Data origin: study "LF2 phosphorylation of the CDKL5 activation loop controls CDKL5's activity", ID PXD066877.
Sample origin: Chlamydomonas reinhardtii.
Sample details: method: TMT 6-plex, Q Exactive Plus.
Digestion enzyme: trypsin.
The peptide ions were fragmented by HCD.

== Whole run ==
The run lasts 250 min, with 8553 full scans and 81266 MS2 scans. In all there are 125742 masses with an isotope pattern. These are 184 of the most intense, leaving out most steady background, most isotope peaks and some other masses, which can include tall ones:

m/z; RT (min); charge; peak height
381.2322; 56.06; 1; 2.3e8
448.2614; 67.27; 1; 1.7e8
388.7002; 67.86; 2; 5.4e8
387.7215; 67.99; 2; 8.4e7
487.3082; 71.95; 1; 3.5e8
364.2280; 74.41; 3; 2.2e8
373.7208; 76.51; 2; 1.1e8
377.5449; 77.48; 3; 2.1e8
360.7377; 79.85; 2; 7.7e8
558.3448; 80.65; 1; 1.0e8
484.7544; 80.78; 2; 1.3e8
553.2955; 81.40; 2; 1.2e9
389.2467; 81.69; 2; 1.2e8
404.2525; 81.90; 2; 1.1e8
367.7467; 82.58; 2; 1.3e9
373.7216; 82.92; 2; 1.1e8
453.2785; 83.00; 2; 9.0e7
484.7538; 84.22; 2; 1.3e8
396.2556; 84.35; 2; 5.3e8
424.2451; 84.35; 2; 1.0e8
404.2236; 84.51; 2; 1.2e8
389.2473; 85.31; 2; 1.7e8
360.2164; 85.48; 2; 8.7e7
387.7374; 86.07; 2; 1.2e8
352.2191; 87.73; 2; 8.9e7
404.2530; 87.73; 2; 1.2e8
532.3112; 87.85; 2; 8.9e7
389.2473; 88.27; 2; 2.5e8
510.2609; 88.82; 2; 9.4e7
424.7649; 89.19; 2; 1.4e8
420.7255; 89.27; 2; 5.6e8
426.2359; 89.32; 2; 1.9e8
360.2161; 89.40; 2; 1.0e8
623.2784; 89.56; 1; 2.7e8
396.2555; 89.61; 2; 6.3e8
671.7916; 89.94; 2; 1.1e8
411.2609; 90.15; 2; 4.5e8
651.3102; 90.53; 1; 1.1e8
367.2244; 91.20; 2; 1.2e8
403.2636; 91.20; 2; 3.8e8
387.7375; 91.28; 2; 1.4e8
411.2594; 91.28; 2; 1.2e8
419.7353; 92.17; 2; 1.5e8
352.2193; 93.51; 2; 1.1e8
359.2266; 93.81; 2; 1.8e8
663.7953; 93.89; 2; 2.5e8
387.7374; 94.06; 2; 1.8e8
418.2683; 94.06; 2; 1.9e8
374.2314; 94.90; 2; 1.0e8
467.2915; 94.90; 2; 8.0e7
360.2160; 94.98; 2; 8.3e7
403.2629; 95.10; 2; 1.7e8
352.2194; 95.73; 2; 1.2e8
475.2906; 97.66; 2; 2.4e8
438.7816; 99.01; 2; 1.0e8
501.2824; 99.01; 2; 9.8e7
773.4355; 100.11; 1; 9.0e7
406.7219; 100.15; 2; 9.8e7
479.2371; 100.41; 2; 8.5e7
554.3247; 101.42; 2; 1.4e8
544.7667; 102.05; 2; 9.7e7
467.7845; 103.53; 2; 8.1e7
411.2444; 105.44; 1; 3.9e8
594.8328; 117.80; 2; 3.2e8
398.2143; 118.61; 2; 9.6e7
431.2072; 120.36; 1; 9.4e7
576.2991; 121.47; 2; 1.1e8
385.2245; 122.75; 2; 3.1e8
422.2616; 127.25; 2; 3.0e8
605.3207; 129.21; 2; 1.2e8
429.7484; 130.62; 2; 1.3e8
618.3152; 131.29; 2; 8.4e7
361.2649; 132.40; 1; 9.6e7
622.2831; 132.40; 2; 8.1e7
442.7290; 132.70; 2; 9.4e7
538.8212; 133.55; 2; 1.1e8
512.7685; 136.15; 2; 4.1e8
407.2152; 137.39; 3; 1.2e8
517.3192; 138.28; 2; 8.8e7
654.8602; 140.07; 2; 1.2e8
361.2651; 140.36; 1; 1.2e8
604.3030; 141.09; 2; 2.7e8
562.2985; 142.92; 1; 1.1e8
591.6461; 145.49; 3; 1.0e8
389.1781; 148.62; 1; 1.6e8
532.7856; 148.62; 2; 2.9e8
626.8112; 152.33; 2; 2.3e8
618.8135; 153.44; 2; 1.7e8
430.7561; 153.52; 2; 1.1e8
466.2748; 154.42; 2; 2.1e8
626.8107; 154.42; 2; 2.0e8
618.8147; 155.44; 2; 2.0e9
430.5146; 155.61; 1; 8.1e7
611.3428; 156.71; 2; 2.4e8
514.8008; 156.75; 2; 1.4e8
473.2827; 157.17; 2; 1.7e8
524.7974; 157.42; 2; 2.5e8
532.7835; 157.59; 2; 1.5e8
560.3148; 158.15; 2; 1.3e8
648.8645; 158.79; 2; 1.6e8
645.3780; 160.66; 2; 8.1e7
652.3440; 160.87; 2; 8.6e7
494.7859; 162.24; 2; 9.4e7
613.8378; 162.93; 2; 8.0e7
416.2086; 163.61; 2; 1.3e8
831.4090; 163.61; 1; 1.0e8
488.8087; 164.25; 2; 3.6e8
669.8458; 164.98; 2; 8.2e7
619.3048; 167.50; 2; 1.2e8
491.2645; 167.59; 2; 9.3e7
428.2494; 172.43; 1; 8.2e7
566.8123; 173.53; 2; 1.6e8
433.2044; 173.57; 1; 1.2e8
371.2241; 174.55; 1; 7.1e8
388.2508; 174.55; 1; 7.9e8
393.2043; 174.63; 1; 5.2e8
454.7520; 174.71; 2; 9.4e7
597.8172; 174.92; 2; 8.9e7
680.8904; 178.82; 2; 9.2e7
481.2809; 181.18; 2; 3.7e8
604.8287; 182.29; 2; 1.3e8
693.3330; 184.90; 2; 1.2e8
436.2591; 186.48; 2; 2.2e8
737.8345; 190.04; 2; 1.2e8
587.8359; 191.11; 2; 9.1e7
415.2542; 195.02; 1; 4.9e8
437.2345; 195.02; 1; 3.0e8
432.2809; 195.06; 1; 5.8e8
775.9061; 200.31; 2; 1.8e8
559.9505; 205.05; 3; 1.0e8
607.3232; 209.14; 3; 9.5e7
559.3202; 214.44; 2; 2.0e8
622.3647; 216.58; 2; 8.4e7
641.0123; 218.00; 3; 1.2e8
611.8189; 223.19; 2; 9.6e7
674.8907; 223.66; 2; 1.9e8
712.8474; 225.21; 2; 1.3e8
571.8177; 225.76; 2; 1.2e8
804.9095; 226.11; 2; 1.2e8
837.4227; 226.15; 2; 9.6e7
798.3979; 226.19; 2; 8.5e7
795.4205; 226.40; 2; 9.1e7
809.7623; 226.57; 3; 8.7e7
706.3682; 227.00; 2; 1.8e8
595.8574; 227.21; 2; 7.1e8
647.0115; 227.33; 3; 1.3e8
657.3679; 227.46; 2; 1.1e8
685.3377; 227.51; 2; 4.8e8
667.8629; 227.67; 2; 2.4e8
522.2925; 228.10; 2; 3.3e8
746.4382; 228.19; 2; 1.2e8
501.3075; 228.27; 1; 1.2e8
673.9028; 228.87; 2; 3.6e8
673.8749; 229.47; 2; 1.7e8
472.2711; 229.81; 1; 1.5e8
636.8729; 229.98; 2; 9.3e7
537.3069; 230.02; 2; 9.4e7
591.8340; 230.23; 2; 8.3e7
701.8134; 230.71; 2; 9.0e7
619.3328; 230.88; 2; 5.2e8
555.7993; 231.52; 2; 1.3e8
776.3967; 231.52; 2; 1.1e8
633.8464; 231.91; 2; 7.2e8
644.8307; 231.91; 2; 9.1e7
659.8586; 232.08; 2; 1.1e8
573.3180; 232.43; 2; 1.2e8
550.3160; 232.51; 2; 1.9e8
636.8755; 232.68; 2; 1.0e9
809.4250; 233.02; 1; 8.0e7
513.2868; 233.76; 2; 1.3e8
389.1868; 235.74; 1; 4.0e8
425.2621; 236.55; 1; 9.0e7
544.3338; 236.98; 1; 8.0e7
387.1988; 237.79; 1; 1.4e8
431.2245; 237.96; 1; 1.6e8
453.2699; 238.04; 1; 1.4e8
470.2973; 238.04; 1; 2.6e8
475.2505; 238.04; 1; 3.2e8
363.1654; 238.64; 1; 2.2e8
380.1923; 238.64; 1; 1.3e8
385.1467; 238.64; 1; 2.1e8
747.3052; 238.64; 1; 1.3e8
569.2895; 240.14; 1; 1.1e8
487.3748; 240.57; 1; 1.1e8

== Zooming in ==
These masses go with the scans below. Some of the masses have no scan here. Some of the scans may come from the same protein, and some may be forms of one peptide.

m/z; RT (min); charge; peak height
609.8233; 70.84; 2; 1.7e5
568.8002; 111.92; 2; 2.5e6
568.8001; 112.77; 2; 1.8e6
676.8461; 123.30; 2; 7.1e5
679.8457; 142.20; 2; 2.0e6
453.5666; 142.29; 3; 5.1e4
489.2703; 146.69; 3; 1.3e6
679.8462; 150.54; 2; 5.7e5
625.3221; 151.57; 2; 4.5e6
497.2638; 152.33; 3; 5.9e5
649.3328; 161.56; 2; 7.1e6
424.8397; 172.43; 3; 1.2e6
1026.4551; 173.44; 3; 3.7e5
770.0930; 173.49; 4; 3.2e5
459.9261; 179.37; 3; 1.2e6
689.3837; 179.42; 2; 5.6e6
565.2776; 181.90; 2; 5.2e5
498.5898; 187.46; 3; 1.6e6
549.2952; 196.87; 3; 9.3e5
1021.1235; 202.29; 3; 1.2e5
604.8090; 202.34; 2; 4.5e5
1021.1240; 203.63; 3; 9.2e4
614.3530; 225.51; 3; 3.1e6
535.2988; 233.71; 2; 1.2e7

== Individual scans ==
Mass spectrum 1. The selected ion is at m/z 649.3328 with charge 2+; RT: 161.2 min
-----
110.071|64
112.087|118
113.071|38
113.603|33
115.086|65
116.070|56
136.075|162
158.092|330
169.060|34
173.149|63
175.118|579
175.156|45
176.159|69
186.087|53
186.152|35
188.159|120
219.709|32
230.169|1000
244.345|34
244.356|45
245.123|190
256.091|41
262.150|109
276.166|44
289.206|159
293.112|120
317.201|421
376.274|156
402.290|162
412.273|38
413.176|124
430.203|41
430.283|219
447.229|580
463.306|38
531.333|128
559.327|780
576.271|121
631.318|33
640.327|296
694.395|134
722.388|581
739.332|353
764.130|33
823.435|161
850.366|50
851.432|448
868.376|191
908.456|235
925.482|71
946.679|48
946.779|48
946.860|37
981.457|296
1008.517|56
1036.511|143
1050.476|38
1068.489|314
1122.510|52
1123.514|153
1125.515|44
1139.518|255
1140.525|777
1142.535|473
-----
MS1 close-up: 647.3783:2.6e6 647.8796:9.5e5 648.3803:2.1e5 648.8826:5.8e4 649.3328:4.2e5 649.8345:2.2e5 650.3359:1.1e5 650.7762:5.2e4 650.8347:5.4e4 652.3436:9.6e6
Top hit: (tmt)-SLEYEGQSR
Conf.: firm, 99%
Source protein: Uncharacterized protein (CHLRE_02g097227v5, A0A2K3E239)
Annotation:
* 112.087 = R-NH3 immonium
* 136.075 = Y immonium
* 158.092 = y1-NH3
* 175.118 = y1
* 186.087 = internal GQ
* 230.169 = intact tag
* 245.123 = y2-NH3
* 262.150 = y2
* 289.206 = a1
* 293.112 = internal EY
* 317.201 = b1
* 402.290 = a2
* 412.273 = b2-H2O
* 430.203 = y4-NH3
* 430.283 = b2
* 447.229 = y4
* 531.333 = a3
* 559.327 = b3
* 576.271 = y5
* 640.327 = prec-H2O++
* 694.395 = a4
* 722.388 = b4
* 739.332 = y6
* 823.435 = a5
* 850.366 = y7-H2O
* 851.432 = b5
* 868.376 = y7
* 908.456 = b6
* 981.457 = y8
* 1008.517 = a7
* 1036.511 = b7

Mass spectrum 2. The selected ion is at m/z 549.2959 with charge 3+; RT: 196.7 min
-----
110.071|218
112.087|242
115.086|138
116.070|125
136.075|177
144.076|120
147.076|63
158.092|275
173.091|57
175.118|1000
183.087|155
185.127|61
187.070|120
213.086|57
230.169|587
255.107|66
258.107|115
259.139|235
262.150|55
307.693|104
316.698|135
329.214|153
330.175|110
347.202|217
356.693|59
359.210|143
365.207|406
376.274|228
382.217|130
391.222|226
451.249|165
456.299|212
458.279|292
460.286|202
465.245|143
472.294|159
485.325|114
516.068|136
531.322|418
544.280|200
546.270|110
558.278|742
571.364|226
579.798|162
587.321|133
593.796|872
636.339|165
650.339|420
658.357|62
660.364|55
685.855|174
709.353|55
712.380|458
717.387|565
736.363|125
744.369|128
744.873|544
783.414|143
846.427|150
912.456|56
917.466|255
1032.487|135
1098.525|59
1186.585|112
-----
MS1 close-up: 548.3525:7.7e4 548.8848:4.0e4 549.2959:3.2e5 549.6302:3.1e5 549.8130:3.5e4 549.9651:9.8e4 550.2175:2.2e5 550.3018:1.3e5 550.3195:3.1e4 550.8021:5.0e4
Top hit: (tmt)-LDRDAEGEALATR
Conf.: firm, 99%
Source protein: NB-ARC domain-containing protein (CHLRE_17g706250v5, A0A2K3CPB8)
Annotation:
* 112.087 = R-NH3 immonium
* 158.092 = y1-NH3
* 173.091 = internal AT
* 175.118 = y1
* 185.127 = internal AL
* 187.070 = internal DA
* 230.169 = intact tag
* 258.107 = internal AEG
* 259.139 = y2-NH3
* 307.693 = b3++
* 330.175 = y3-NH3
* 347.202 = y3
* 356.693 = b4-NH3++
* 365.207 = b4++
* 458.279 = b2
* 460.286 = y4
* 465.245 = b6++
* 531.322 = y5
* 558.278 = b8++
* 593.796 = b9++
* 650.339 = b10++
* 660.364 = y6
* 685.855 = b11++
* 712.380 = b4-NH3
* 717.387 = y7
* 783.414 = b5-NH3
* 846.427 = y8
* 912.456 = b6-NH3
* 917.466 = y9
* 1032.487 = y10
* 1098.525 = b8-NH3
* 1186.585 = b9

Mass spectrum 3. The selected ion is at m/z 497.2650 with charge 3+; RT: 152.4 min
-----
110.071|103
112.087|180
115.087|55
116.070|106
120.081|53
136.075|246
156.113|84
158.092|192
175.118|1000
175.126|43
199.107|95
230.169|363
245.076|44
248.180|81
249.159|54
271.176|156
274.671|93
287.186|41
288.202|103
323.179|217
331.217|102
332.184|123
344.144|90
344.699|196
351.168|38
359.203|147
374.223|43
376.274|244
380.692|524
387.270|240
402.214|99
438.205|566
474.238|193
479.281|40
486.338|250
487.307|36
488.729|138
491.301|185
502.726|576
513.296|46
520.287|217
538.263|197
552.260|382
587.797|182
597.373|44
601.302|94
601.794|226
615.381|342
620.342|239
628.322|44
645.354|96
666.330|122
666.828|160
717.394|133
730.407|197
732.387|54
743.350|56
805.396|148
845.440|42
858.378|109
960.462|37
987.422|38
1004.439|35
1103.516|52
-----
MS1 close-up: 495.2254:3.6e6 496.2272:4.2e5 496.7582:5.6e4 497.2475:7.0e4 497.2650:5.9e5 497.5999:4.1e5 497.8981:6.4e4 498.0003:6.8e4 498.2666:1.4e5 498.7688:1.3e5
Top hit: (tmt)-SGRDDDEVVLR
Conf.: firm, 99%
Source protein: EF-hand domain-containing protein (CHLRE_06g302200v5, A0A2K3DR30)
Annotation:
* 112.087 = R-NH3 immonium
* 158.092 = y1-NH3
* 175.118 = y1
* 230.169 = intact tag
* 245.076 = internal DE
* 271.176 = y2-NH3
* 288.202 = y2
* 323.179 = b4++
* 344.144 = internal DEV
* 374.223 = b2
* 380.692 = b5++
* 387.270 = y3
* 438.205 = b6++
* 486.338 = y4
* 502.726 = b7++
* 513.296 = b3-NH3
* 552.260 = b8++
* 597.373 = y5-H2O
* 601.794 = b9++
* 615.381 = y5
* 628.322 = b4-NH3
* 645.354 = b4
* 730.407 = y6
* 743.350 = b5-NH3
* 845.440 = y7
* 858.378 = b6-NH3
* 960.462 = y8
* 987.422 = b7-NH3
* 1004.439 = b7
* 1103.516 = b8

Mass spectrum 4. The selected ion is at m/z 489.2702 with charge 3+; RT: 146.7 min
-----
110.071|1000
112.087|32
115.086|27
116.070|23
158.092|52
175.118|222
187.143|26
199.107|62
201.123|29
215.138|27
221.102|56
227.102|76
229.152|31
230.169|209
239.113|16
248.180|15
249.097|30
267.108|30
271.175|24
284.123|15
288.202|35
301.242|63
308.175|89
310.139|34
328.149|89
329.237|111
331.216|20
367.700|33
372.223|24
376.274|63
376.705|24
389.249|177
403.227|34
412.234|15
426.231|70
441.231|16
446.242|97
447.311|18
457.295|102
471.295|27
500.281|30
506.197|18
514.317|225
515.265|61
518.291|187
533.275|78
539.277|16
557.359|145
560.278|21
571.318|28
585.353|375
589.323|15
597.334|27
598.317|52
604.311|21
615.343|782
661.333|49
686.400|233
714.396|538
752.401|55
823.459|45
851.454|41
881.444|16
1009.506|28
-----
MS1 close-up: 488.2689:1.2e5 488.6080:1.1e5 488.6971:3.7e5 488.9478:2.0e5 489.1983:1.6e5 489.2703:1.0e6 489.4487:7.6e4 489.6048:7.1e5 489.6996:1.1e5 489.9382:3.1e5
Top hit: (tmt)-VQGAEHPETLR
Conf.: firm, 99%
Source protein: NB-ARC domain-containing protein (CHLRE_17g706250v5, A0A2K3CPB8)
Annotation:
* 110.071 = H immonium
* 112.087 = R-NH3 immonium
* 158.092 = y1-NH3
* 175.118 = y1
* 187.143 = internal TL-CO
* 199.107 = internal PE-CO
* 215.138 = internal TL
* 227.102 = internal PE
* 230.169 = intact tag
* 239.113 = internal EH-CO
* 249.097 = internal EH-H2O
* 267.108 = internal EH
* 271.175 = y2-NH3
* 288.202 = y2
* 301.242 = a1
* 308.175 = y5++
* 310.139 = internal PET-H2O
* 328.149 = internal PET
* 329.237 = b1
* 367.700 = y6-H2O++
* 372.223 = y3-NH3
* 376.705 = y6++
* 389.249 = y3
* 426.231 = b6++
* 441.231 = internal PETL
* 457.295 = b2
* 500.281 = y4-H2O
* 514.317 = b3
* 518.291 = y4
* 539.277 = b8++
* 557.359 = a4
* 560.278 = y10-H2O++
* 585.353 = b4
* 597.334 = y5-H2O
* 598.317 = y5-NH3
* 615.343 = y5
* 686.400 = a5
* 714.396 = b5
* 752.401 = y6
* 823.459 = a6
* 851.454 = b6
* 881.444 = y7
* 1009.506 = y9

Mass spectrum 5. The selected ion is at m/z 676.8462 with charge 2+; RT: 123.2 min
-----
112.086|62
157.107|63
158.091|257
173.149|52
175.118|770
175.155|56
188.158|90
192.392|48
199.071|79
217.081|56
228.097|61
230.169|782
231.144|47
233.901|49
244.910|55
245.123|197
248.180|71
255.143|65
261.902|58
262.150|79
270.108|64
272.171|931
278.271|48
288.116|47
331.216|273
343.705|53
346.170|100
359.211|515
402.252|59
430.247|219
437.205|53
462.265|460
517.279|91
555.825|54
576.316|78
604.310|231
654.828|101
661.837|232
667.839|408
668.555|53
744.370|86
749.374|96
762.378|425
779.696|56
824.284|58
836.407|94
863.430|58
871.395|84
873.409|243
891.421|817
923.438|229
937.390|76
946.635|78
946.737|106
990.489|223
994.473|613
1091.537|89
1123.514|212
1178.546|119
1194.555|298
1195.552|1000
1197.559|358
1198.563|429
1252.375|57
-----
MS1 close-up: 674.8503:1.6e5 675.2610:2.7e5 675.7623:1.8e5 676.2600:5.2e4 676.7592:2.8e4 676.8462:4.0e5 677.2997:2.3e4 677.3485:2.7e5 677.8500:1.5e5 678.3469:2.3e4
Top hit: (tmt)-EASSASEVTSR
Conf.: firm, 99%
Source protein: NB-ARC domain-containing protein (CHLRE_17g706250v5, A0A2K3CPB8)
Annotation:
* 112.086 = R-NH3 immonium
* 157.107 = y1-H2O
* 158.091 = y1-NH3
* 175.118 = y1
* 199.071 = internal SE-H2O
* 217.081 = internal SE
* 230.169 = intact tag
* 245.123 = y2-NH3
* 262.150 = y2
* 270.108 = internal ASE-H2O
* 288.116 = internal ASE
* 331.216 = a1
* 346.170 = y3-NH3
* 359.211 = b1
* 402.252 = a2
* 430.247 = b2
* 462.265 = y4
* 517.279 = b3
* 576.316 = a4
* 604.310 = b4
* 667.839 = prec-H2O++
* 744.370 = b6-H2O
* 749.374 = y7
* 762.378 = b6
* 836.407 = y8
* 863.430 = a7
* 873.409 = b7-H2O
* 891.421 = b7
* 923.438 = y9
* 990.489 = b8
* 994.473 = y10
* 1091.537 = b9

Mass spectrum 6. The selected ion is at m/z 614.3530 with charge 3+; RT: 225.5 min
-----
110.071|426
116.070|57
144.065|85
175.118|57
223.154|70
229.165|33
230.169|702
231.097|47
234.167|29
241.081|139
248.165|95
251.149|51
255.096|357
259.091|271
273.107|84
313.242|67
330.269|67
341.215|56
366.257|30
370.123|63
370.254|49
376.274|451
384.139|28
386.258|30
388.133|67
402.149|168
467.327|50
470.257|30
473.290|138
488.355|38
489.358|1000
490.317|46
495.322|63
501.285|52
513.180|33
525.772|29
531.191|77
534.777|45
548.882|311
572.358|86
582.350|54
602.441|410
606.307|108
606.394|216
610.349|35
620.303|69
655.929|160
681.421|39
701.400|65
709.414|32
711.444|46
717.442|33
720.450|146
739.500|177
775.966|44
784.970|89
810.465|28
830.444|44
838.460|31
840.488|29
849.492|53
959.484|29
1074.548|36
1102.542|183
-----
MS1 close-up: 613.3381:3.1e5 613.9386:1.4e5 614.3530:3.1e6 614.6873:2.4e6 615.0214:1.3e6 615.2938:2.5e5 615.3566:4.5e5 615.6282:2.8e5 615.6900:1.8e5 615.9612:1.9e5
Top hit: (ac)-TEEEVDK(tmt)HILK(tmt)
Conf.: firm, 99%
Source protein: Mitogen-activated protein kinase (CHLRE_13g607300v5, A0A2K3D1L5)
Annotation:
* 110.071 = H immonium
* 116.070 = a1
* 144.065 = b1
* 223.154 = internal HI-CO
* 230.169 = intact tag
* 231.097 = internal EE-CO
* 241.081 = internal EE-H2O
* 251.149 = internal HI
* 255.096 = b2-H2O
* 259.091 = internal EE
* 273.107 = b2
* 370.123 = internal EEE-H2O
* 370.254 = y4++
* 376.274 = y1
* 384.139 = b3-H2O
* 388.133 = internal EEE
* 402.149 = b3
* 467.327 = internal K(tmt)H-CO
* 473.290 = internal DK(tmt)
* 489.358 = y2
* 495.322 = internal K(tmt)H
* 513.180 = b4-H2O
* 531.191 = b4
* 548.882 = y5++
* 572.358 = internal VDK(tmt)
* 602.441 = y3
* 606.394 = y6++
* 610.349 = internal DK(tmt)H
* 620.303 = b8++
* 655.929 = y7++
* 701.400 = internal EVDK(tmt)
* 709.414 = internal VDK(tmt)H
* 711.444 = y8-H2O++
* 720.450 = y8++
* 739.500 = y4
* 775.966 = y9-H2O++
* 784.970 = y9++
* 840.488 = y10-H2O++
* 849.492 = y10++
* 1074.548 = a7
* 1102.542 = b7

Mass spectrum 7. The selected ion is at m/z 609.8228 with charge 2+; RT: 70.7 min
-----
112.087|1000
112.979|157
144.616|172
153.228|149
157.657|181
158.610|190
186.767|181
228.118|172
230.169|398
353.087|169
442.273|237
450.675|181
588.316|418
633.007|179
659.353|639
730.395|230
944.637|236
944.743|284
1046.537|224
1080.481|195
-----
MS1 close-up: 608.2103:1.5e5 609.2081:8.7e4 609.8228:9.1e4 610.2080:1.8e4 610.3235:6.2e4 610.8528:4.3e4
Top hit: unidentified

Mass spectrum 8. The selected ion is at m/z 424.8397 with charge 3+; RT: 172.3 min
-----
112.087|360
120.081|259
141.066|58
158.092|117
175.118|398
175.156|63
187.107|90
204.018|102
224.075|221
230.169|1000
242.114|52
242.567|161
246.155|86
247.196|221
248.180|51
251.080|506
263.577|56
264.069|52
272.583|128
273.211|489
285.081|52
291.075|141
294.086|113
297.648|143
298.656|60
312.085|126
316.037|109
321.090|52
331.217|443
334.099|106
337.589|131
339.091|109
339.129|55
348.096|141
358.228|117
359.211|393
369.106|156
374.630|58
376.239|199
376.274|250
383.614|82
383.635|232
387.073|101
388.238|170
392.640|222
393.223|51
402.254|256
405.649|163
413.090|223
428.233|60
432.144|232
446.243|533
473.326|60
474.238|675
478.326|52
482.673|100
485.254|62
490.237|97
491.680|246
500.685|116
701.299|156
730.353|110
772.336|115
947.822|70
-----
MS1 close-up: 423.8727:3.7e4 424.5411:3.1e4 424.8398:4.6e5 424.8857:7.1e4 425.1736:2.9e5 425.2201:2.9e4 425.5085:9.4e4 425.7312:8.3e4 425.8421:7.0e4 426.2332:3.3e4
Top hit: unassigned

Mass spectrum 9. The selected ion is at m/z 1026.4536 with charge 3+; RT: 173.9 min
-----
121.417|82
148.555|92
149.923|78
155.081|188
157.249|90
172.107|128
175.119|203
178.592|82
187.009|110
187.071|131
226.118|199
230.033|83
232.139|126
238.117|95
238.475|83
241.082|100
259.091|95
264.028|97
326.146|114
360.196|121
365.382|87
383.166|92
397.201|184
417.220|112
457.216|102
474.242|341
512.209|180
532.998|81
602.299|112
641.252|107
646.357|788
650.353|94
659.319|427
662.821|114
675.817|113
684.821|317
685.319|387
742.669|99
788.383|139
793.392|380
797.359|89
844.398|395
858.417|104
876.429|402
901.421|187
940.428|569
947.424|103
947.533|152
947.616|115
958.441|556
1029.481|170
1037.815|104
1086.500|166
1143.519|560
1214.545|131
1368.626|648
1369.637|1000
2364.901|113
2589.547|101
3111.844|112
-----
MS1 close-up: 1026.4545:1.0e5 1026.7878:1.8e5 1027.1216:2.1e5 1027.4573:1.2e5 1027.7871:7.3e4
Top hit: (tmt)-VTTDM(ox)M(ox)PGGGGGEEEPGAGGAGGGGAGGAGGGAGR
Conf.: firm, 99%
Source protein: Uncharacterized protein (CHLRE_02g097227v5, A0A2K3E239)
Annotation:
* 155.081 = internal PG
* 175.119 = y1
* 187.071 = internal GE
* 226.118 = internal PGA
* 232.139 = y2
* 241.082 = internal EE-H2O
* 259.091 = internal EE
* 326.146 = internal PGGGG
* 360.196 = y4
* 383.166 = internal PGGGGG
* 417.220 = y5
* 457.216 = y6-NH3
* 474.242 = y6
* 602.299 = y8
* 646.357 = b4
* 659.319 = y9
* 684.821 = y20++
* 685.319 = y20++ isotope
* 793.392 = b5
* 844.398 = y12
* 876.429 = b6-CH4SO
* 901.421 = y13
* 940.428 = b6
* 958.441 = y14
* 1029.481 = y15
* 1086.500 = y16
* 1143.519 = y17
* 1214.545 = y18
* 1368.626 = y20
* 1369.637 = y20 isotope

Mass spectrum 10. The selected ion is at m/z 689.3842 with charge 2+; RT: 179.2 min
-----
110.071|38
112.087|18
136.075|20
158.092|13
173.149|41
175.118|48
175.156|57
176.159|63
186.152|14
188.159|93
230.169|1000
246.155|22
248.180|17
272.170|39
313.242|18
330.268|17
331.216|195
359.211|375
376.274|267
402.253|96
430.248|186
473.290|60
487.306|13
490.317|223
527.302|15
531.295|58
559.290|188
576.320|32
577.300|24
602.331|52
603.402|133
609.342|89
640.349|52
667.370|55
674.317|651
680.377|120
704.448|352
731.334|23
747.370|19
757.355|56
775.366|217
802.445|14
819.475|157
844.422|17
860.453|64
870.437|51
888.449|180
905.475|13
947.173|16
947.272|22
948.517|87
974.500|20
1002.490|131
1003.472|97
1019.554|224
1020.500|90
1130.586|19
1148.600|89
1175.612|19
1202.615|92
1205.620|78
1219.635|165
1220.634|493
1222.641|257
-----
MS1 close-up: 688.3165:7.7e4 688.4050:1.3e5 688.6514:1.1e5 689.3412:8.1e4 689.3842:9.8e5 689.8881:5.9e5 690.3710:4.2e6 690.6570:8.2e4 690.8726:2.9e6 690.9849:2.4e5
Top hit: (tmt)-EAEDTLNK(tmt)
Conf.: firm, 99%
Source protein: Uncharacterized protein (CHLRE_02g097227v5, A0A2K3E239)
Annotation:
* 230.169 = intact tag
* 331.216 = a1
* 359.211 = b1
* 376.274 = y1
* 402.253 = a2
* 430.248 = b2
* 473.290 = y2-NH3
* 490.317 = y2
* 531.295 = a3
* 559.290 = b3
* 603.402 = y3
* 674.317 = b4
* 680.377 = prec-H2O++
* 704.448 = y4
* 747.370 = a5
* 757.355 = b5-H2O
* 775.366 = b5
* 802.445 = y5-NH3
* 819.475 = y5
* 860.453 = a6
* 870.437 = b6-H2O
* 888.449 = b6
* 948.517 = y6
* 974.500 = a7
* 1002.490 = b7
* 1019.554 = y7

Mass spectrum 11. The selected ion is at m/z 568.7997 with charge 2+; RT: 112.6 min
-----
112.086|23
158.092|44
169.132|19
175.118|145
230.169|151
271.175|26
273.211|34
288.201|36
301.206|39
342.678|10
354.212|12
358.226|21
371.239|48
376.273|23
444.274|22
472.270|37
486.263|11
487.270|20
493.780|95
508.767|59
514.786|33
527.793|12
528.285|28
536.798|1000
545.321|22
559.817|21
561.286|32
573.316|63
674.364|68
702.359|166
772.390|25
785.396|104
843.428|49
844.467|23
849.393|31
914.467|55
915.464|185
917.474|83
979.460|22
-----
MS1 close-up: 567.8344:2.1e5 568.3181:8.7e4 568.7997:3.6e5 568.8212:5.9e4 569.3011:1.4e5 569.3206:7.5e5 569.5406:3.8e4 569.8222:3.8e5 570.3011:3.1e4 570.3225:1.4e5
Top hit: (tmt)-AGNTEM(ox)IR
Conf.: firm, 99%
Source protein: Uncharacterized protein (CHLRE_02g097227v5, A0A2K3E239)
Annotation:
* 112.086 = R-NH3 immonium
* 158.092 = y1-NH3
* 175.118 = y1
* 230.169 = intact tag
* 271.175 = y2-NH3
* 273.211 = a1
* 288.201 = y2
* 301.206 = b1
* 358.226 = b2
* 371.239 = y3-CH4SO
* 444.274 = a3
* 472.270 = b3
* 536.798 = prec-CH4SO++
* 545.321 = a4
* 573.316 = b4
* 674.364 = a5
* 702.359 = b5
* 772.390 = y7-CH4SO
* 785.396 = b6-CH4SO
* 849.393 = b6

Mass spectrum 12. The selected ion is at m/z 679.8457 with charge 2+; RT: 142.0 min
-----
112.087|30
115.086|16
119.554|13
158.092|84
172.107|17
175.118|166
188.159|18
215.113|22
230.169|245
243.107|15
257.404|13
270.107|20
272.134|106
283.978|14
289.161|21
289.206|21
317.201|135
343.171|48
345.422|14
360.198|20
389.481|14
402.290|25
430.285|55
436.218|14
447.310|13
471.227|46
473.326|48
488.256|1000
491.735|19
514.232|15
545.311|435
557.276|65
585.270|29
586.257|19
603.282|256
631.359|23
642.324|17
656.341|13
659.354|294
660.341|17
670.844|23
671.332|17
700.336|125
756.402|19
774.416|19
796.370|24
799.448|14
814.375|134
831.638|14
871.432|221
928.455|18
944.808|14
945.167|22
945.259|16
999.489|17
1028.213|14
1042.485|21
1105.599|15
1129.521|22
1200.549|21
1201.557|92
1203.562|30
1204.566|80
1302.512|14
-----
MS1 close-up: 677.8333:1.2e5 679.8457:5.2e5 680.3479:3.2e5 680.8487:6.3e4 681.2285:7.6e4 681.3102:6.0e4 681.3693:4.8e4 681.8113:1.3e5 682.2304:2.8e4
Top hit: (tmt)-SLDNPN(deam)GAAGGR
Conf.: firm, 99%
Source protein: Mitogen-activated protein kinase (CHLRE_13g607300v5, A0A2K3D1L5)
Annotation:
* 112.087 = R-NH3 immonium
* 158.092 = y1-NH3
* 175.118 = y1
* 215.113 = y2-NH3
* 230.169 = intact tag
* 270.107 = internal PN(deam)G
* 272.134 = y3-NH3
* 289.161 = y3
* 289.206 = a1
* 317.201 = b1
* 343.171 = y4-NH3
* 360.198 = y4
* 402.290 = a2
* 430.285 = b2
* 471.227 = y6-NH3
* 488.256 = y6
* 545.311 = b3
* 586.257 = y7-NH3
* 603.282 = y7
* 631.359 = a4
* 642.324 = b4-NH3
* 659.354 = b4
* 670.844 = prec-H2O++
* 671.332 = prec-NH3++
* 700.336 = y8
* 756.402 = b5
* 814.375 = y9
* 871.432 = b6
* 928.455 = b7
* 999.489 = b8
* 1042.485 = y11

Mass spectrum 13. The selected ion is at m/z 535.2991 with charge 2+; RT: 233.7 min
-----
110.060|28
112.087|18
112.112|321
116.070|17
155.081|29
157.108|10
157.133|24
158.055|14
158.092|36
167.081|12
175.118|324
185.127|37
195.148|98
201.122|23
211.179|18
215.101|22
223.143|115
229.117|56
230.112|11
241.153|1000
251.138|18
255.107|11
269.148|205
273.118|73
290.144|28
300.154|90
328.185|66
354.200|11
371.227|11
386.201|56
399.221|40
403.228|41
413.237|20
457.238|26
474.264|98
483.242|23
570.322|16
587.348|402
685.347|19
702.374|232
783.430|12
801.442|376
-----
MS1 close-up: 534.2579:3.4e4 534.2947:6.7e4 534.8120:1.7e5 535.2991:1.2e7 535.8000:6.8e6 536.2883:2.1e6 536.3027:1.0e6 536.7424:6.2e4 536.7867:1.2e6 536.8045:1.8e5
Top hit: no reliable match

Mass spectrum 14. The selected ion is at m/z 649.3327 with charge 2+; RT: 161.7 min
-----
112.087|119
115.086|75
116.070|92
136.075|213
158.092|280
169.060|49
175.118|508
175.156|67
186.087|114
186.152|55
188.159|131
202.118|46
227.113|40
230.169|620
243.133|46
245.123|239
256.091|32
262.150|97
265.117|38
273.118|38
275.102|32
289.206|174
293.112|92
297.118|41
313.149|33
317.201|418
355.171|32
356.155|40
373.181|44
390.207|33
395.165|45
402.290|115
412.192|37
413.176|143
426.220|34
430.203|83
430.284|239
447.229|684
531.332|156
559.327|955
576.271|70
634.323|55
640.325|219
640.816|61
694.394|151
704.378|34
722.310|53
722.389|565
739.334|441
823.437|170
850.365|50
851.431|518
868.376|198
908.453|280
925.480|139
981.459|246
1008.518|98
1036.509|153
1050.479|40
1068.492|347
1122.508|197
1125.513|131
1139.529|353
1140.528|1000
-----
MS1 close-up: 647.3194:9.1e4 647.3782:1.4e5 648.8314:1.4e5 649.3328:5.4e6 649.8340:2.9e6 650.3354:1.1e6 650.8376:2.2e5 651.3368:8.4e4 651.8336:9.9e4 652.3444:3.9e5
The same precursor as scan 1. Shared peaks include scan 1's b7, y1, y2, y4, y5, y6, y7 and y8.
Top hit: (tmt)-SLEYEGQSR
Conf.: firm, 99%
Source protein: Uncharacterized protein (CHLRE_02g097227v5, A0A2K3E239)
Annotation:
* 112.087 = R-NH3 immonium
* 136.075 = Y immonium
* 158.092 = y1-NH3
* 175.118 = y1
* 186.087 = internal GQ
* 230.169 = intact tag
* 243.133 = internal LE
* 245.123 = y2-NH3
* 262.150 = y2
* 265.117 = internal EY-CO
* 273.118 = internal GQS
* 275.102 = internal EY-H2O
* 289.206 = a1
* 293.112 = internal EY
* 317.201 = b1
* 373.181 = y3-NH3
* 390.207 = y3
* 402.290 = a2
* 430.203 = y4-NH3
* 430.284 = b2
* 447.229 = y4
* 531.332 = a3
* 559.327 = b3
* 576.271 = y5
* 640.325 = prec-H2O++
* 640.816 = prec-NH3++
* 694.394 = a4
* 704.378 = b4-H2O
* 722.310 = y6-NH3
* 722.389 = b4
* 739.334 = y6
* 823.437 = a5
* 850.365 = y7-H2O
* 851.431 = b5
* 868.376 = y7
* 908.453 = b6
* 981.459 = y8
* 1008.518 = a7
* 1036.509 = b7

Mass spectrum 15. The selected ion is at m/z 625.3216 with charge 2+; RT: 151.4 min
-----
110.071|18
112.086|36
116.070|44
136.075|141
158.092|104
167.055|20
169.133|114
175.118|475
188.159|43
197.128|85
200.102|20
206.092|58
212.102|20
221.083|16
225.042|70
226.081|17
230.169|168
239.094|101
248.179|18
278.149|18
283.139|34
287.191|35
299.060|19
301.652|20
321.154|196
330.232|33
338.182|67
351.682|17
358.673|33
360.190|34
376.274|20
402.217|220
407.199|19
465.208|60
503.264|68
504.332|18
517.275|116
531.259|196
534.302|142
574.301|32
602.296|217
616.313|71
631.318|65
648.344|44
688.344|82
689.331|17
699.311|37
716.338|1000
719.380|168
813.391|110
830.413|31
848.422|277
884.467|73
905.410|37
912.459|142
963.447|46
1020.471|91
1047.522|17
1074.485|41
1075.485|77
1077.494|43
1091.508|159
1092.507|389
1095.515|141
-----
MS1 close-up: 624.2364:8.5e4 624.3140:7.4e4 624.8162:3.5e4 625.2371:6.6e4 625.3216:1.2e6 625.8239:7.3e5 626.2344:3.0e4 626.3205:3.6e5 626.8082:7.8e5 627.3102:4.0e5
Top hit: (tmt)-GDEANPVYR
Conf.: firm, 99%
Source protein: Uncharacterized protein (CHLRE_02g097227v5, A0A2K3E239)
Annotation:
* 112.086 = R-NH3 immonium
* 136.075 = Y immonium
* 158.092 = y1-NH3
* 169.133 = internal PV-CO
* 175.118 = y1
* 197.128 = internal PV
* 212.102 = internal NP
* 230.169 = intact tag
* 283.139 = internal ANP
* 287.191 = b1
* 321.154 = y2-NH3
* 338.182 = y2
* 351.682 = y6-NH3++
* 360.190 = y6++
* 402.217 = b2
* 503.264 = a3
* 517.275 = y4-NH3
* 531.259 = b3
* 534.302 = y4
* 574.301 = a4
* 602.296 = b4
* 616.313 = prec-H2O++
* 631.318 = y5-NH3
* 648.344 = y5
* 688.344 = a5
* 699.311 = b5-NH3
* 716.338 = b5
* 719.380 = y6
* 813.391 = b6
* 830.413 = y7-H2O
* 848.422 = y7
* 884.467 = a7
* 912.459 = b7
* 963.447 = y8

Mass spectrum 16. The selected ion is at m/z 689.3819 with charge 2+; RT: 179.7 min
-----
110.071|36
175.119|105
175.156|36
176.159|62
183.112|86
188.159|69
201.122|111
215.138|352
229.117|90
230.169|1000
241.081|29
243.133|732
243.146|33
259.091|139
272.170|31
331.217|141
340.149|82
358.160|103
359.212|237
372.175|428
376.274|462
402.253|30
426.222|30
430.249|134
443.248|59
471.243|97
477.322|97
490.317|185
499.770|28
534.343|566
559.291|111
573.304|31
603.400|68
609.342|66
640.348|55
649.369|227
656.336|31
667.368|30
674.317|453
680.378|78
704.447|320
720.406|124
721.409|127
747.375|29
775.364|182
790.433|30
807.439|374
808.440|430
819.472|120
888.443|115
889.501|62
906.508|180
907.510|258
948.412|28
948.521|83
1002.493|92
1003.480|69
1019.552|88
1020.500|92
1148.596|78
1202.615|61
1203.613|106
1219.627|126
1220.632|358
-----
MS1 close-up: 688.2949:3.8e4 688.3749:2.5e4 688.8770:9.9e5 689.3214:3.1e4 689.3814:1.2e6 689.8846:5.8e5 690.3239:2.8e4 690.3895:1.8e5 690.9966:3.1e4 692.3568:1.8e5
Same precursor as scan 10. The peaks in common include that scan's b7, y1, y2, y3, y4, y5, y6 and y7.
Top hit: (tmt)-EAEDTLNK(tmt)
Conf.: firm, 99%
Source protein: Uncharacterized protein (CHLRE_02g097227v5, A0A2K3E239)
Annotation:
* 230.169 = intact tag
* 331.217 = a1
* 359.212 = b1
* 376.274 = y1
* 402.253 = a2
* 430.249 = b2
* 490.317 = y2
* 559.291 = b3
* 603.400 = y3
* 674.317 = b4
* 680.378 = prec-H2O++
* 704.447 = y4
* 747.375 = a5
* 775.364 = b5
* 819.472 = y5
* 888.443 = b6
* 948.521 = y6
* 1002.493 = b7
* 1019.552 = y7

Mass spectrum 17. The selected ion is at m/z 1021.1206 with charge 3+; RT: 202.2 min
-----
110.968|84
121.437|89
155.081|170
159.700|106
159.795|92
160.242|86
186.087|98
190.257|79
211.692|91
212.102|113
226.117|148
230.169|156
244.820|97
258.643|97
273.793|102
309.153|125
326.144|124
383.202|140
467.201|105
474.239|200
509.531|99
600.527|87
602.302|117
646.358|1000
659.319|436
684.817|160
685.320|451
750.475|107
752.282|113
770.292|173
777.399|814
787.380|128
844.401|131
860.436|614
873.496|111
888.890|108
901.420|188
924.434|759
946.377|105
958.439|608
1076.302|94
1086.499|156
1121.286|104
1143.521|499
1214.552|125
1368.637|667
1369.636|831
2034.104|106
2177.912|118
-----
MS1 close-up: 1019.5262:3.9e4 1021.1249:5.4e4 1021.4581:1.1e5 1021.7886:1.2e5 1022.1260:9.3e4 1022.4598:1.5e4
Compared with scan 9, the neutral mass is about 16.00 Da lighter. The peaks in common include that scan's y12, y13, y14, y16, y17, y18, y20 and y20++. Shifted by that mass: that scan's b5 to 777.399, b6 to 924.434.
Top hit: (tmt)-VTTDMM(ox)PGGGGGEEEPGAGGAGGGGAGGAGGGAGR
Conf.: good, 90%
Source protein: Uncharacterized protein (CHLRE_02g097227v5, A0A2K3E239)
Annotation:
* 155.081 = internal PG
* 186.087 = internal GAG
* 212.102 = internal PGG
* 226.117 = internal PGA
* 230.169 = intact tag
* 326.144 = internal PGGGG
* 474.239 = y6
* 602.302 = y8
* 646.358 = b4
* 659.319 = y9
* 684.817 = y20++
* 777.399 = b5
* 787.380 = y11
* 844.401 = y12
* 860.436 = b6-CH4SO
* 901.420 = y13
* 924.434 = b6
* 958.439 = y14
* 1086.499 = y16
* 1143.521 = y17
* 1214.552 = y18
* 1368.637 = y20
* 1369.636 = y20 isotope

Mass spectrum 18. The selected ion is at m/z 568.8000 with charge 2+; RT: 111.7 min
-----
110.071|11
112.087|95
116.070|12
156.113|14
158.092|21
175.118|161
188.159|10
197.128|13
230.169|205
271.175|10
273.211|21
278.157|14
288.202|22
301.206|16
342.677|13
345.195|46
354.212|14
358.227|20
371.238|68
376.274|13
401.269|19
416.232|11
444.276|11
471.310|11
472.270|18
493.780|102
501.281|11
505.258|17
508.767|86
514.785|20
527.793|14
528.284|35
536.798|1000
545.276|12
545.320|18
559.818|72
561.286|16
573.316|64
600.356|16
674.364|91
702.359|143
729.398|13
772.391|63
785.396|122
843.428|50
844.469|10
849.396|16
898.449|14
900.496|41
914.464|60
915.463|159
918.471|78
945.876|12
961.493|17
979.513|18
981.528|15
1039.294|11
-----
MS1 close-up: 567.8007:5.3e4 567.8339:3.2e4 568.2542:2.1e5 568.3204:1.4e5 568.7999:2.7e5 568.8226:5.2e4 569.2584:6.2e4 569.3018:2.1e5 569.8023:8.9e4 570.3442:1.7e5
The same precursor as scan 11. Shared peaks include scan 11's b1, b2, b3, b4, b5, b6, y1 and y2.
Top hit: (tmt)-AGNTEM(ox)IR
Conf.: firm, 99%
Source protein: Uncharacterized protein (CHLRE_02g097227v5, A0A2K3E239)
Annotation:
* 112.087 = R-NH3 immonium
* 158.092 = y1-NH3
* 175.118 = y1
* 230.169 = intact tag
* 271.175 = y2-NH3
* 273.211 = a1
* 288.202 = y2
* 301.206 = b1
* 358.227 = b2
* 371.238 = y3-CH4SO
* 444.276 = a3
* 472.270 = b3
* 536.798 = prec-CH4SO++
* 545.320 = a4
* 573.316 = b4
* 674.364 = a5
* 702.359 = b5
* 772.391 = y7-CH4SO
* 785.396 = b6-CH4SO
* 849.396 = b6

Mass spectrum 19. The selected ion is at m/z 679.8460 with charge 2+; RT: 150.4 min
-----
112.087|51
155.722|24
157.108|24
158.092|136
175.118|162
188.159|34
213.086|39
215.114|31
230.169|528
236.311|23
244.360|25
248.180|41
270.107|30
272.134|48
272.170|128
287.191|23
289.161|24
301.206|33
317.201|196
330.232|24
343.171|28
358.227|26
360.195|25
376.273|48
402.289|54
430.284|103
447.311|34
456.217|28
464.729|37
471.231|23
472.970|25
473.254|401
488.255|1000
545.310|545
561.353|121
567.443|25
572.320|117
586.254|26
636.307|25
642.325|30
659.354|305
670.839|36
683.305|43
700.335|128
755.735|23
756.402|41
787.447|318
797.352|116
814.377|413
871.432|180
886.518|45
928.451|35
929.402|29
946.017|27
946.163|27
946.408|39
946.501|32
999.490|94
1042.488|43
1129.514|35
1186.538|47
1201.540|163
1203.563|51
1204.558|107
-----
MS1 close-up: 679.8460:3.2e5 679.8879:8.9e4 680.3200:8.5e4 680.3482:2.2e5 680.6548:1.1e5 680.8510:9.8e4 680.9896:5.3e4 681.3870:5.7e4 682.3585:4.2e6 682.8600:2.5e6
The same precursor as scan 12, but 8 min later. Shared peaks include scan 12's b8, y1, y3, y4, y6, y8, y9 and y11.
Top hit: (tmt)-SLDNPN(deam)GAAGGR
Conf.: firm, 99%
Source protein: Mitogen-activated protein kinase (CHLRE_13g607300v5, A0A2K3D1L5)
Annotation:
* 112.087 = R-NH3 immonium
* 157.108 = y1-H2O
* 158.092 = y1-NH3
* 175.118 = y1
* 213.086 = internal PN(deam)
* 215.114 = y2-NH3
* 230.169 = intact tag
* 270.107 = internal PN(deam)G
* 272.134 = y3-NH3
* 289.161 = y3
* 317.201 = b1
* 343.171 = y4-NH3
* 360.195 = y4
* 402.289 = a2
* 430.284 = b2
* 471.231 = y6-NH3
* 488.255 = y6
* 545.310 = b3
* 586.254 = y7-NH3
* 642.325 = b4-NH3
* 659.354 = b4
* 670.839 = prec-H2O++
* 683.305 = y8-NH3
* 700.335 = y8
* 756.402 = b5
* 797.352 = y9-NH3
* 814.377 = y9
* 871.432 = b6
* 928.451 = b7
* 929.402 = y10
* 999.490 = b8
* 1042.488 = y11

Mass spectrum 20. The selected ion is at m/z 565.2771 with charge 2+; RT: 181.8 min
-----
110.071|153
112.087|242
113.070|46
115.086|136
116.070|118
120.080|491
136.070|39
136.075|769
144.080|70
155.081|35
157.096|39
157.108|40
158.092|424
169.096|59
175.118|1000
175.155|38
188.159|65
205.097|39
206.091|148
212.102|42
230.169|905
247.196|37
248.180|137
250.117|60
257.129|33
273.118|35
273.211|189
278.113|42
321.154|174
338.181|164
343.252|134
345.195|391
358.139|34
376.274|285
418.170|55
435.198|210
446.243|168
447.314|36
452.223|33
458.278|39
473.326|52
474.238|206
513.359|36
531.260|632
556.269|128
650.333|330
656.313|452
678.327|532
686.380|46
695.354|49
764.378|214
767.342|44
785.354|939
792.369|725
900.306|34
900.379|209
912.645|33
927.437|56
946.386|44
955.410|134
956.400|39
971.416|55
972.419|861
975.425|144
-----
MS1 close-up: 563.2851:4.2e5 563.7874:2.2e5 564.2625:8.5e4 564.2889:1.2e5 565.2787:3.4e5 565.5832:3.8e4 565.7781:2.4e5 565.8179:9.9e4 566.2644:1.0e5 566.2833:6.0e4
Top hit: (tmt)-DEGFNYR
Conf.: firm, 99%
Source protein: Photosystem II stability/assembly factor (CHLRE_06g273700v5, A0A2K3DNI1)
Annotation:
* 112.087 = R-NH3 immonium
* 120.080 = F immonium
* 136.075 = Y immonium
* 157.108 = y1-H2O
* 158.092 = y1-NH3
* 175.118 = y1
* 205.097 = internal GF
* 230.169 = intact tag
* 250.117 = internal NY-CO
* 278.113 = internal NY
* 321.154 = y2-NH3
* 338.181 = y2
* 345.195 = b1
* 435.198 = y3-NH3
* 446.243 = a2
* 452.223 = y3
* 474.238 = b2
* 531.260 = b3
* 556.269 = prec-H2O++
* 650.333 = a4
* 656.313 = y5
* 678.327 = b4
* 764.378 = a5
* 767.342 = y6-H2O
* 785.354 = y6
* 792.369 = b5

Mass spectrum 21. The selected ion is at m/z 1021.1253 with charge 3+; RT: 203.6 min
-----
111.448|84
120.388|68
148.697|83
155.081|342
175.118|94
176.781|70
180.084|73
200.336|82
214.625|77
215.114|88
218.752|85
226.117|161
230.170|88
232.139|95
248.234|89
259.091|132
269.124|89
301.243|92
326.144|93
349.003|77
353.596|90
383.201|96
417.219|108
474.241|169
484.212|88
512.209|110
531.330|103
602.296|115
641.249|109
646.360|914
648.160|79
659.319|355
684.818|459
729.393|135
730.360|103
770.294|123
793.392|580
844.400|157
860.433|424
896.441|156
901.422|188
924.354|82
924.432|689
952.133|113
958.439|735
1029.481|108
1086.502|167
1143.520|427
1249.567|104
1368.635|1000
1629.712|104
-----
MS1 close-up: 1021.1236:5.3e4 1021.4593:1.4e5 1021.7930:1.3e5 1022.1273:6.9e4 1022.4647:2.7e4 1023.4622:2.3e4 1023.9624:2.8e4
The same precursor as scan 17. A modification may sit on another residue here, which would move the fragments between the two sites. The peaks in common include scan 17's y9, y12, y13, y14, y16, y17, y20 and y20++.
Top hit: (tmt)-VTTDM(ox)MPGGGGGEEEPGAGGAGGGGAGGAGGGAGR
Conf.: firm, 98%
Source protein: Uncharacterized protein (CHLRE_02g097227v5, A0A2K3E239)
Annotation:
* 155.081 = internal PG
* 175.118 = y1
* 215.114 = y2-NH3
* 226.117 = internal PGA
* 230.170 = intact tag
* 232.139 = y2
* 259.091 = internal EE
* 269.124 = internal PGGG
* 301.243 = a1
* 326.144 = internal PGGGG
* 417.219 = y5
* 474.241 = y6
* 531.330 = b3
* 602.296 = y8
* 646.360 = b4
* 659.319 = y9
* 684.818 = y20++
* 729.393 = b5-CH4SO
* 730.360 = y10
* 793.392 = b5
* 844.400 = y12
* 860.433 = b6-CH4SO
* 896.441 = a6
* 901.422 = y13
* 924.432 = b6
* 958.439 = y14
* 1029.481 = y15
* 1086.502 = y16
* 1143.520 = y17
* 1249.567 = b11
* 1368.635 = y20
* 1629.712 = b15-CH4SO

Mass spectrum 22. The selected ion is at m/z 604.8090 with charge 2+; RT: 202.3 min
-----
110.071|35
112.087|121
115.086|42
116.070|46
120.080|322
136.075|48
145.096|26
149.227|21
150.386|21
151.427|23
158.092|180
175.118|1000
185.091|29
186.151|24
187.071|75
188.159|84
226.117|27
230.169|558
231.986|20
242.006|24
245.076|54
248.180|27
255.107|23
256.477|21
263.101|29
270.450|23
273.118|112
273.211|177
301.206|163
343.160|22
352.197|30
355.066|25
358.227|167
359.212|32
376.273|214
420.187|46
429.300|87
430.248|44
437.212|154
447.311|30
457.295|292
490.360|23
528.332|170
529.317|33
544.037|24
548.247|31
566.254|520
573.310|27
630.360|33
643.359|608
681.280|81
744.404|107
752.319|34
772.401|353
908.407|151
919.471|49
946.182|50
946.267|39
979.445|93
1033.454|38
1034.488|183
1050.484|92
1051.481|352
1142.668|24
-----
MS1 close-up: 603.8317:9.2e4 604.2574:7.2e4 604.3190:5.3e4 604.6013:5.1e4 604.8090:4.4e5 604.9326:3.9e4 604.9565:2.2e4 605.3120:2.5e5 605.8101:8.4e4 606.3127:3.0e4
Top hit: (tmt)-AGVADEFDR
Conf.: firm, 99%
Source protein: NB-ARC domain-containing protein (CHLRE_17g706250v5, A0A2K3CPB8)
Annotation:
* 112.087 = R-NH3 immonium
* 120.080 = F immonium
* 158.092 = y1-NH3
* 175.118 = y1
* 187.071 = internal AD
* 230.169 = intact tag
* 245.076 = internal DE
* 263.101 = internal FD
* 273.118 = y2-NH3
* 273.211 = a1
* 301.206 = b1
* 343.160 = internal GVAD
* 358.227 = b2
* 420.187 = y3-NH3
* 429.300 = a3
* 437.212 = y3
* 457.295 = b3
* 528.332 = b4
* 548.247 = y4-H2O
* 566.254 = y4
* 643.359 = b5
* 681.280 = y5
* 744.404 = a6
* 752.319 = y6
* 772.401 = b6
* 908.407 = y8
* 919.471 = b7
* 1034.488 = b8

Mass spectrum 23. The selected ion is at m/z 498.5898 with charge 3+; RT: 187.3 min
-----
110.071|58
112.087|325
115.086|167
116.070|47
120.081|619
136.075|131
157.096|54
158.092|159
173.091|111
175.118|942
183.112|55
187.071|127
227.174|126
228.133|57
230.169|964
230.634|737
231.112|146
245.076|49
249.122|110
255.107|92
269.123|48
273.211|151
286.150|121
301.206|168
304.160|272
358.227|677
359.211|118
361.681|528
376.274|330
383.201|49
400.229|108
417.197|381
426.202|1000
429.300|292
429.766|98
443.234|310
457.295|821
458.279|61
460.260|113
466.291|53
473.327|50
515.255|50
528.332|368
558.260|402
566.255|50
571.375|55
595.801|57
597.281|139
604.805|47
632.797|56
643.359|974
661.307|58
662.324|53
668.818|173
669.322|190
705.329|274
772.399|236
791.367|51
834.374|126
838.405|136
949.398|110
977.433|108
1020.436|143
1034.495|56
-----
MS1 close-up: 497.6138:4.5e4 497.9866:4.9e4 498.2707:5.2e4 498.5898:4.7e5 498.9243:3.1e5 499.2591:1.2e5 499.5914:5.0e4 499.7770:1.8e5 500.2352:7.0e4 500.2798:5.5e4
Against scan 22, this peptide measures about 285.14 Da heavier. Shared peaks include that scan's b1, b2, b3, b4, b5, b6, b8 and y1.
Top hit: (tmt)-AGVADEFDRER
Conf.: firm, 99%
Source protein: NB-ARC domain-containing protein (CHLRE_17g706250v5, A0A2K3CPB8)
Annotation:
* 112.087 = R-NH3 immonium
* 120.081 = F immonium
* 157.096 = internal GV
* 158.092 = y1-NH3
* 175.118 = y1
* 187.071 = internal AD
* 228.133 = internal GVA
* 230.169 = intact tag
* 230.634 = y3++
* 245.076 = internal DE
* 273.211 = a1
* 286.150 = y2-H2O
* 301.206 = b1
* 304.160 = y2
* 358.227 = b2
* 361.681 = y5++
* 417.197 = y6-H2O++
* 426.202 = y6++
* 429.300 = a3
* 443.234 = y3-NH3
* 457.295 = b3
* 460.260 = y3
* 528.332 = b4
* 558.260 = y4-NH3
* 595.801 = b9++
* 597.281 = y10++
* 643.359 = b5
* 705.329 = y5-NH3
* 772.399 = b6
* 834.374 = y6-NH3
* 949.398 = y7-NH3
* 1020.436 = y8-NH3
* 1034.495 = b8

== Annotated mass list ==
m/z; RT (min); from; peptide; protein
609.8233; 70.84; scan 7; unassigned; -
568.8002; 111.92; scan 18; (tmt)-AGNTEM(ox)IR; Uncharacterized protein (A0A2K3E239)
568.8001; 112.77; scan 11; (tmt)-AGNTEM(ox)IR; Uncharacterized protein (A0A2K3E239)
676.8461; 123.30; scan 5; (tmt)-EASSASEVTSR; NB-ARC domain-containing protein (A0A2K3CPB8)
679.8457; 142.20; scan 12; (tmt)-SLDNPN(deam)GAAGGR; Mitogen-activated protein kinase (A0A2K3D1L5)
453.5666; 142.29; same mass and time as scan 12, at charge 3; (tmt)-SLDNPN(deam)GAAGGR; Mitogen-activated protein kinase (A0A2K3D1L5)
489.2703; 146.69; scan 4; (tmt)-VQGAEHPETLR; NB-ARC domain-containing protein (A0A2K3CPB8)
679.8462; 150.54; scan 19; (tmt)-SLDNPN(deam)GAAGGR; Mitogen-activated protein kinase (A0A2K3D1L5)
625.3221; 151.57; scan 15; (tmt)-GDEANPVYR; Uncharacterized protein (A0A2K3E239)
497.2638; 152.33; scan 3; (tmt)-SGRDDDEVVLR; EF-hand domain-containing protein (A0A2K3DR30)
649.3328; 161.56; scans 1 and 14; (tmt)-SLEYEGQSR; Uncharacterized protein (A0A2K3E239)
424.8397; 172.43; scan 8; unassigned; -
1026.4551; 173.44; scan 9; (tmt)-VTTDM(ox)M(ox)PGGGGGEEEPGAGGAGGGGAGGAGGGAGR; Uncharacterized protein (A0A2K3E239)
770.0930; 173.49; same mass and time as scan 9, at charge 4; (tmt)-VTTDM(ox)M(ox)PGGGGGEEEPGAGGAGGGGAGGAGGGAGR; Uncharacterized protein (A0A2K3E239)
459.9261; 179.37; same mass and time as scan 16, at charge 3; (tmt)-EAEDTLNK(tmt); Uncharacterized protein (A0A2K3E239)
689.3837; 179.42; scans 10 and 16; (tmt)-EAEDTLNK(tmt); Uncharacterized protein (A0A2K3E239)
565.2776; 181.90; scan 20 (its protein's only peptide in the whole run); (tmt)-DEGFNYR; Photosystem II stability/assembly factor (A0A2K3DNI1) (rests on one peptide)
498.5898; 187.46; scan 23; (tmt)-AGVADEFDRER; NB-ARC domain-containing protein (A0A2K3CPB8)
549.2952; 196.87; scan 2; (tmt)-LDRDAEGEALATR; NB-ARC domain-containing protein (A0A2K3CPB8)
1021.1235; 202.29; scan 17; (tmt)-VTTDMM(ox)PGGGGGEEEPGAGGAGGGGAGGAGGGAGR; Uncharacterized protein (A0A2K3E239)
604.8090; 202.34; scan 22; (tmt)-AGVADEFDR; NB-ARC domain-containing protein (A0A2K3CPB8)
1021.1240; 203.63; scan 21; (tmt)-VTTDM(ox)MPGGGGGEEEPGAGGAGGGGAGGAGGGAGR; Uncharacterized protein (A0A2K3E239)
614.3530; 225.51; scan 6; (ac)-TEEEVDK(tmt)HILK(tmt); Mitogen-activated protein kinase (A0A2K3D1L5)
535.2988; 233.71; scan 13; unassigned; -

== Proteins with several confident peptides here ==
- Scans 1, 9, 10, 11, 14, 15, 16, 17, 18 and 21: 5 peptides of Uncharacterized protein (CHLRE_02g097227v5, A0A2K3E239). These scans cover residues 26-33, 88-96, 242-249, 407-415 and 623-657 of its 745 residues.
- Scans 2, 4, 5, 22 and 23: 5 peptides of NB-ARC domain-containing protein (CHLRE_17g706250v5, A0A2K3CPB8). These scans cover residues 69-79, 665-675, 1269-1279 and 1291-1303 of its 1331 residues.
- Scans 6, 12 and 19: 2 peptides of Mitogen-activated protein kinase (CHLRE_13g607300v5, A0A2K3D1L5). These scans cover residues 2-12 and 403-414 of its 433 residues.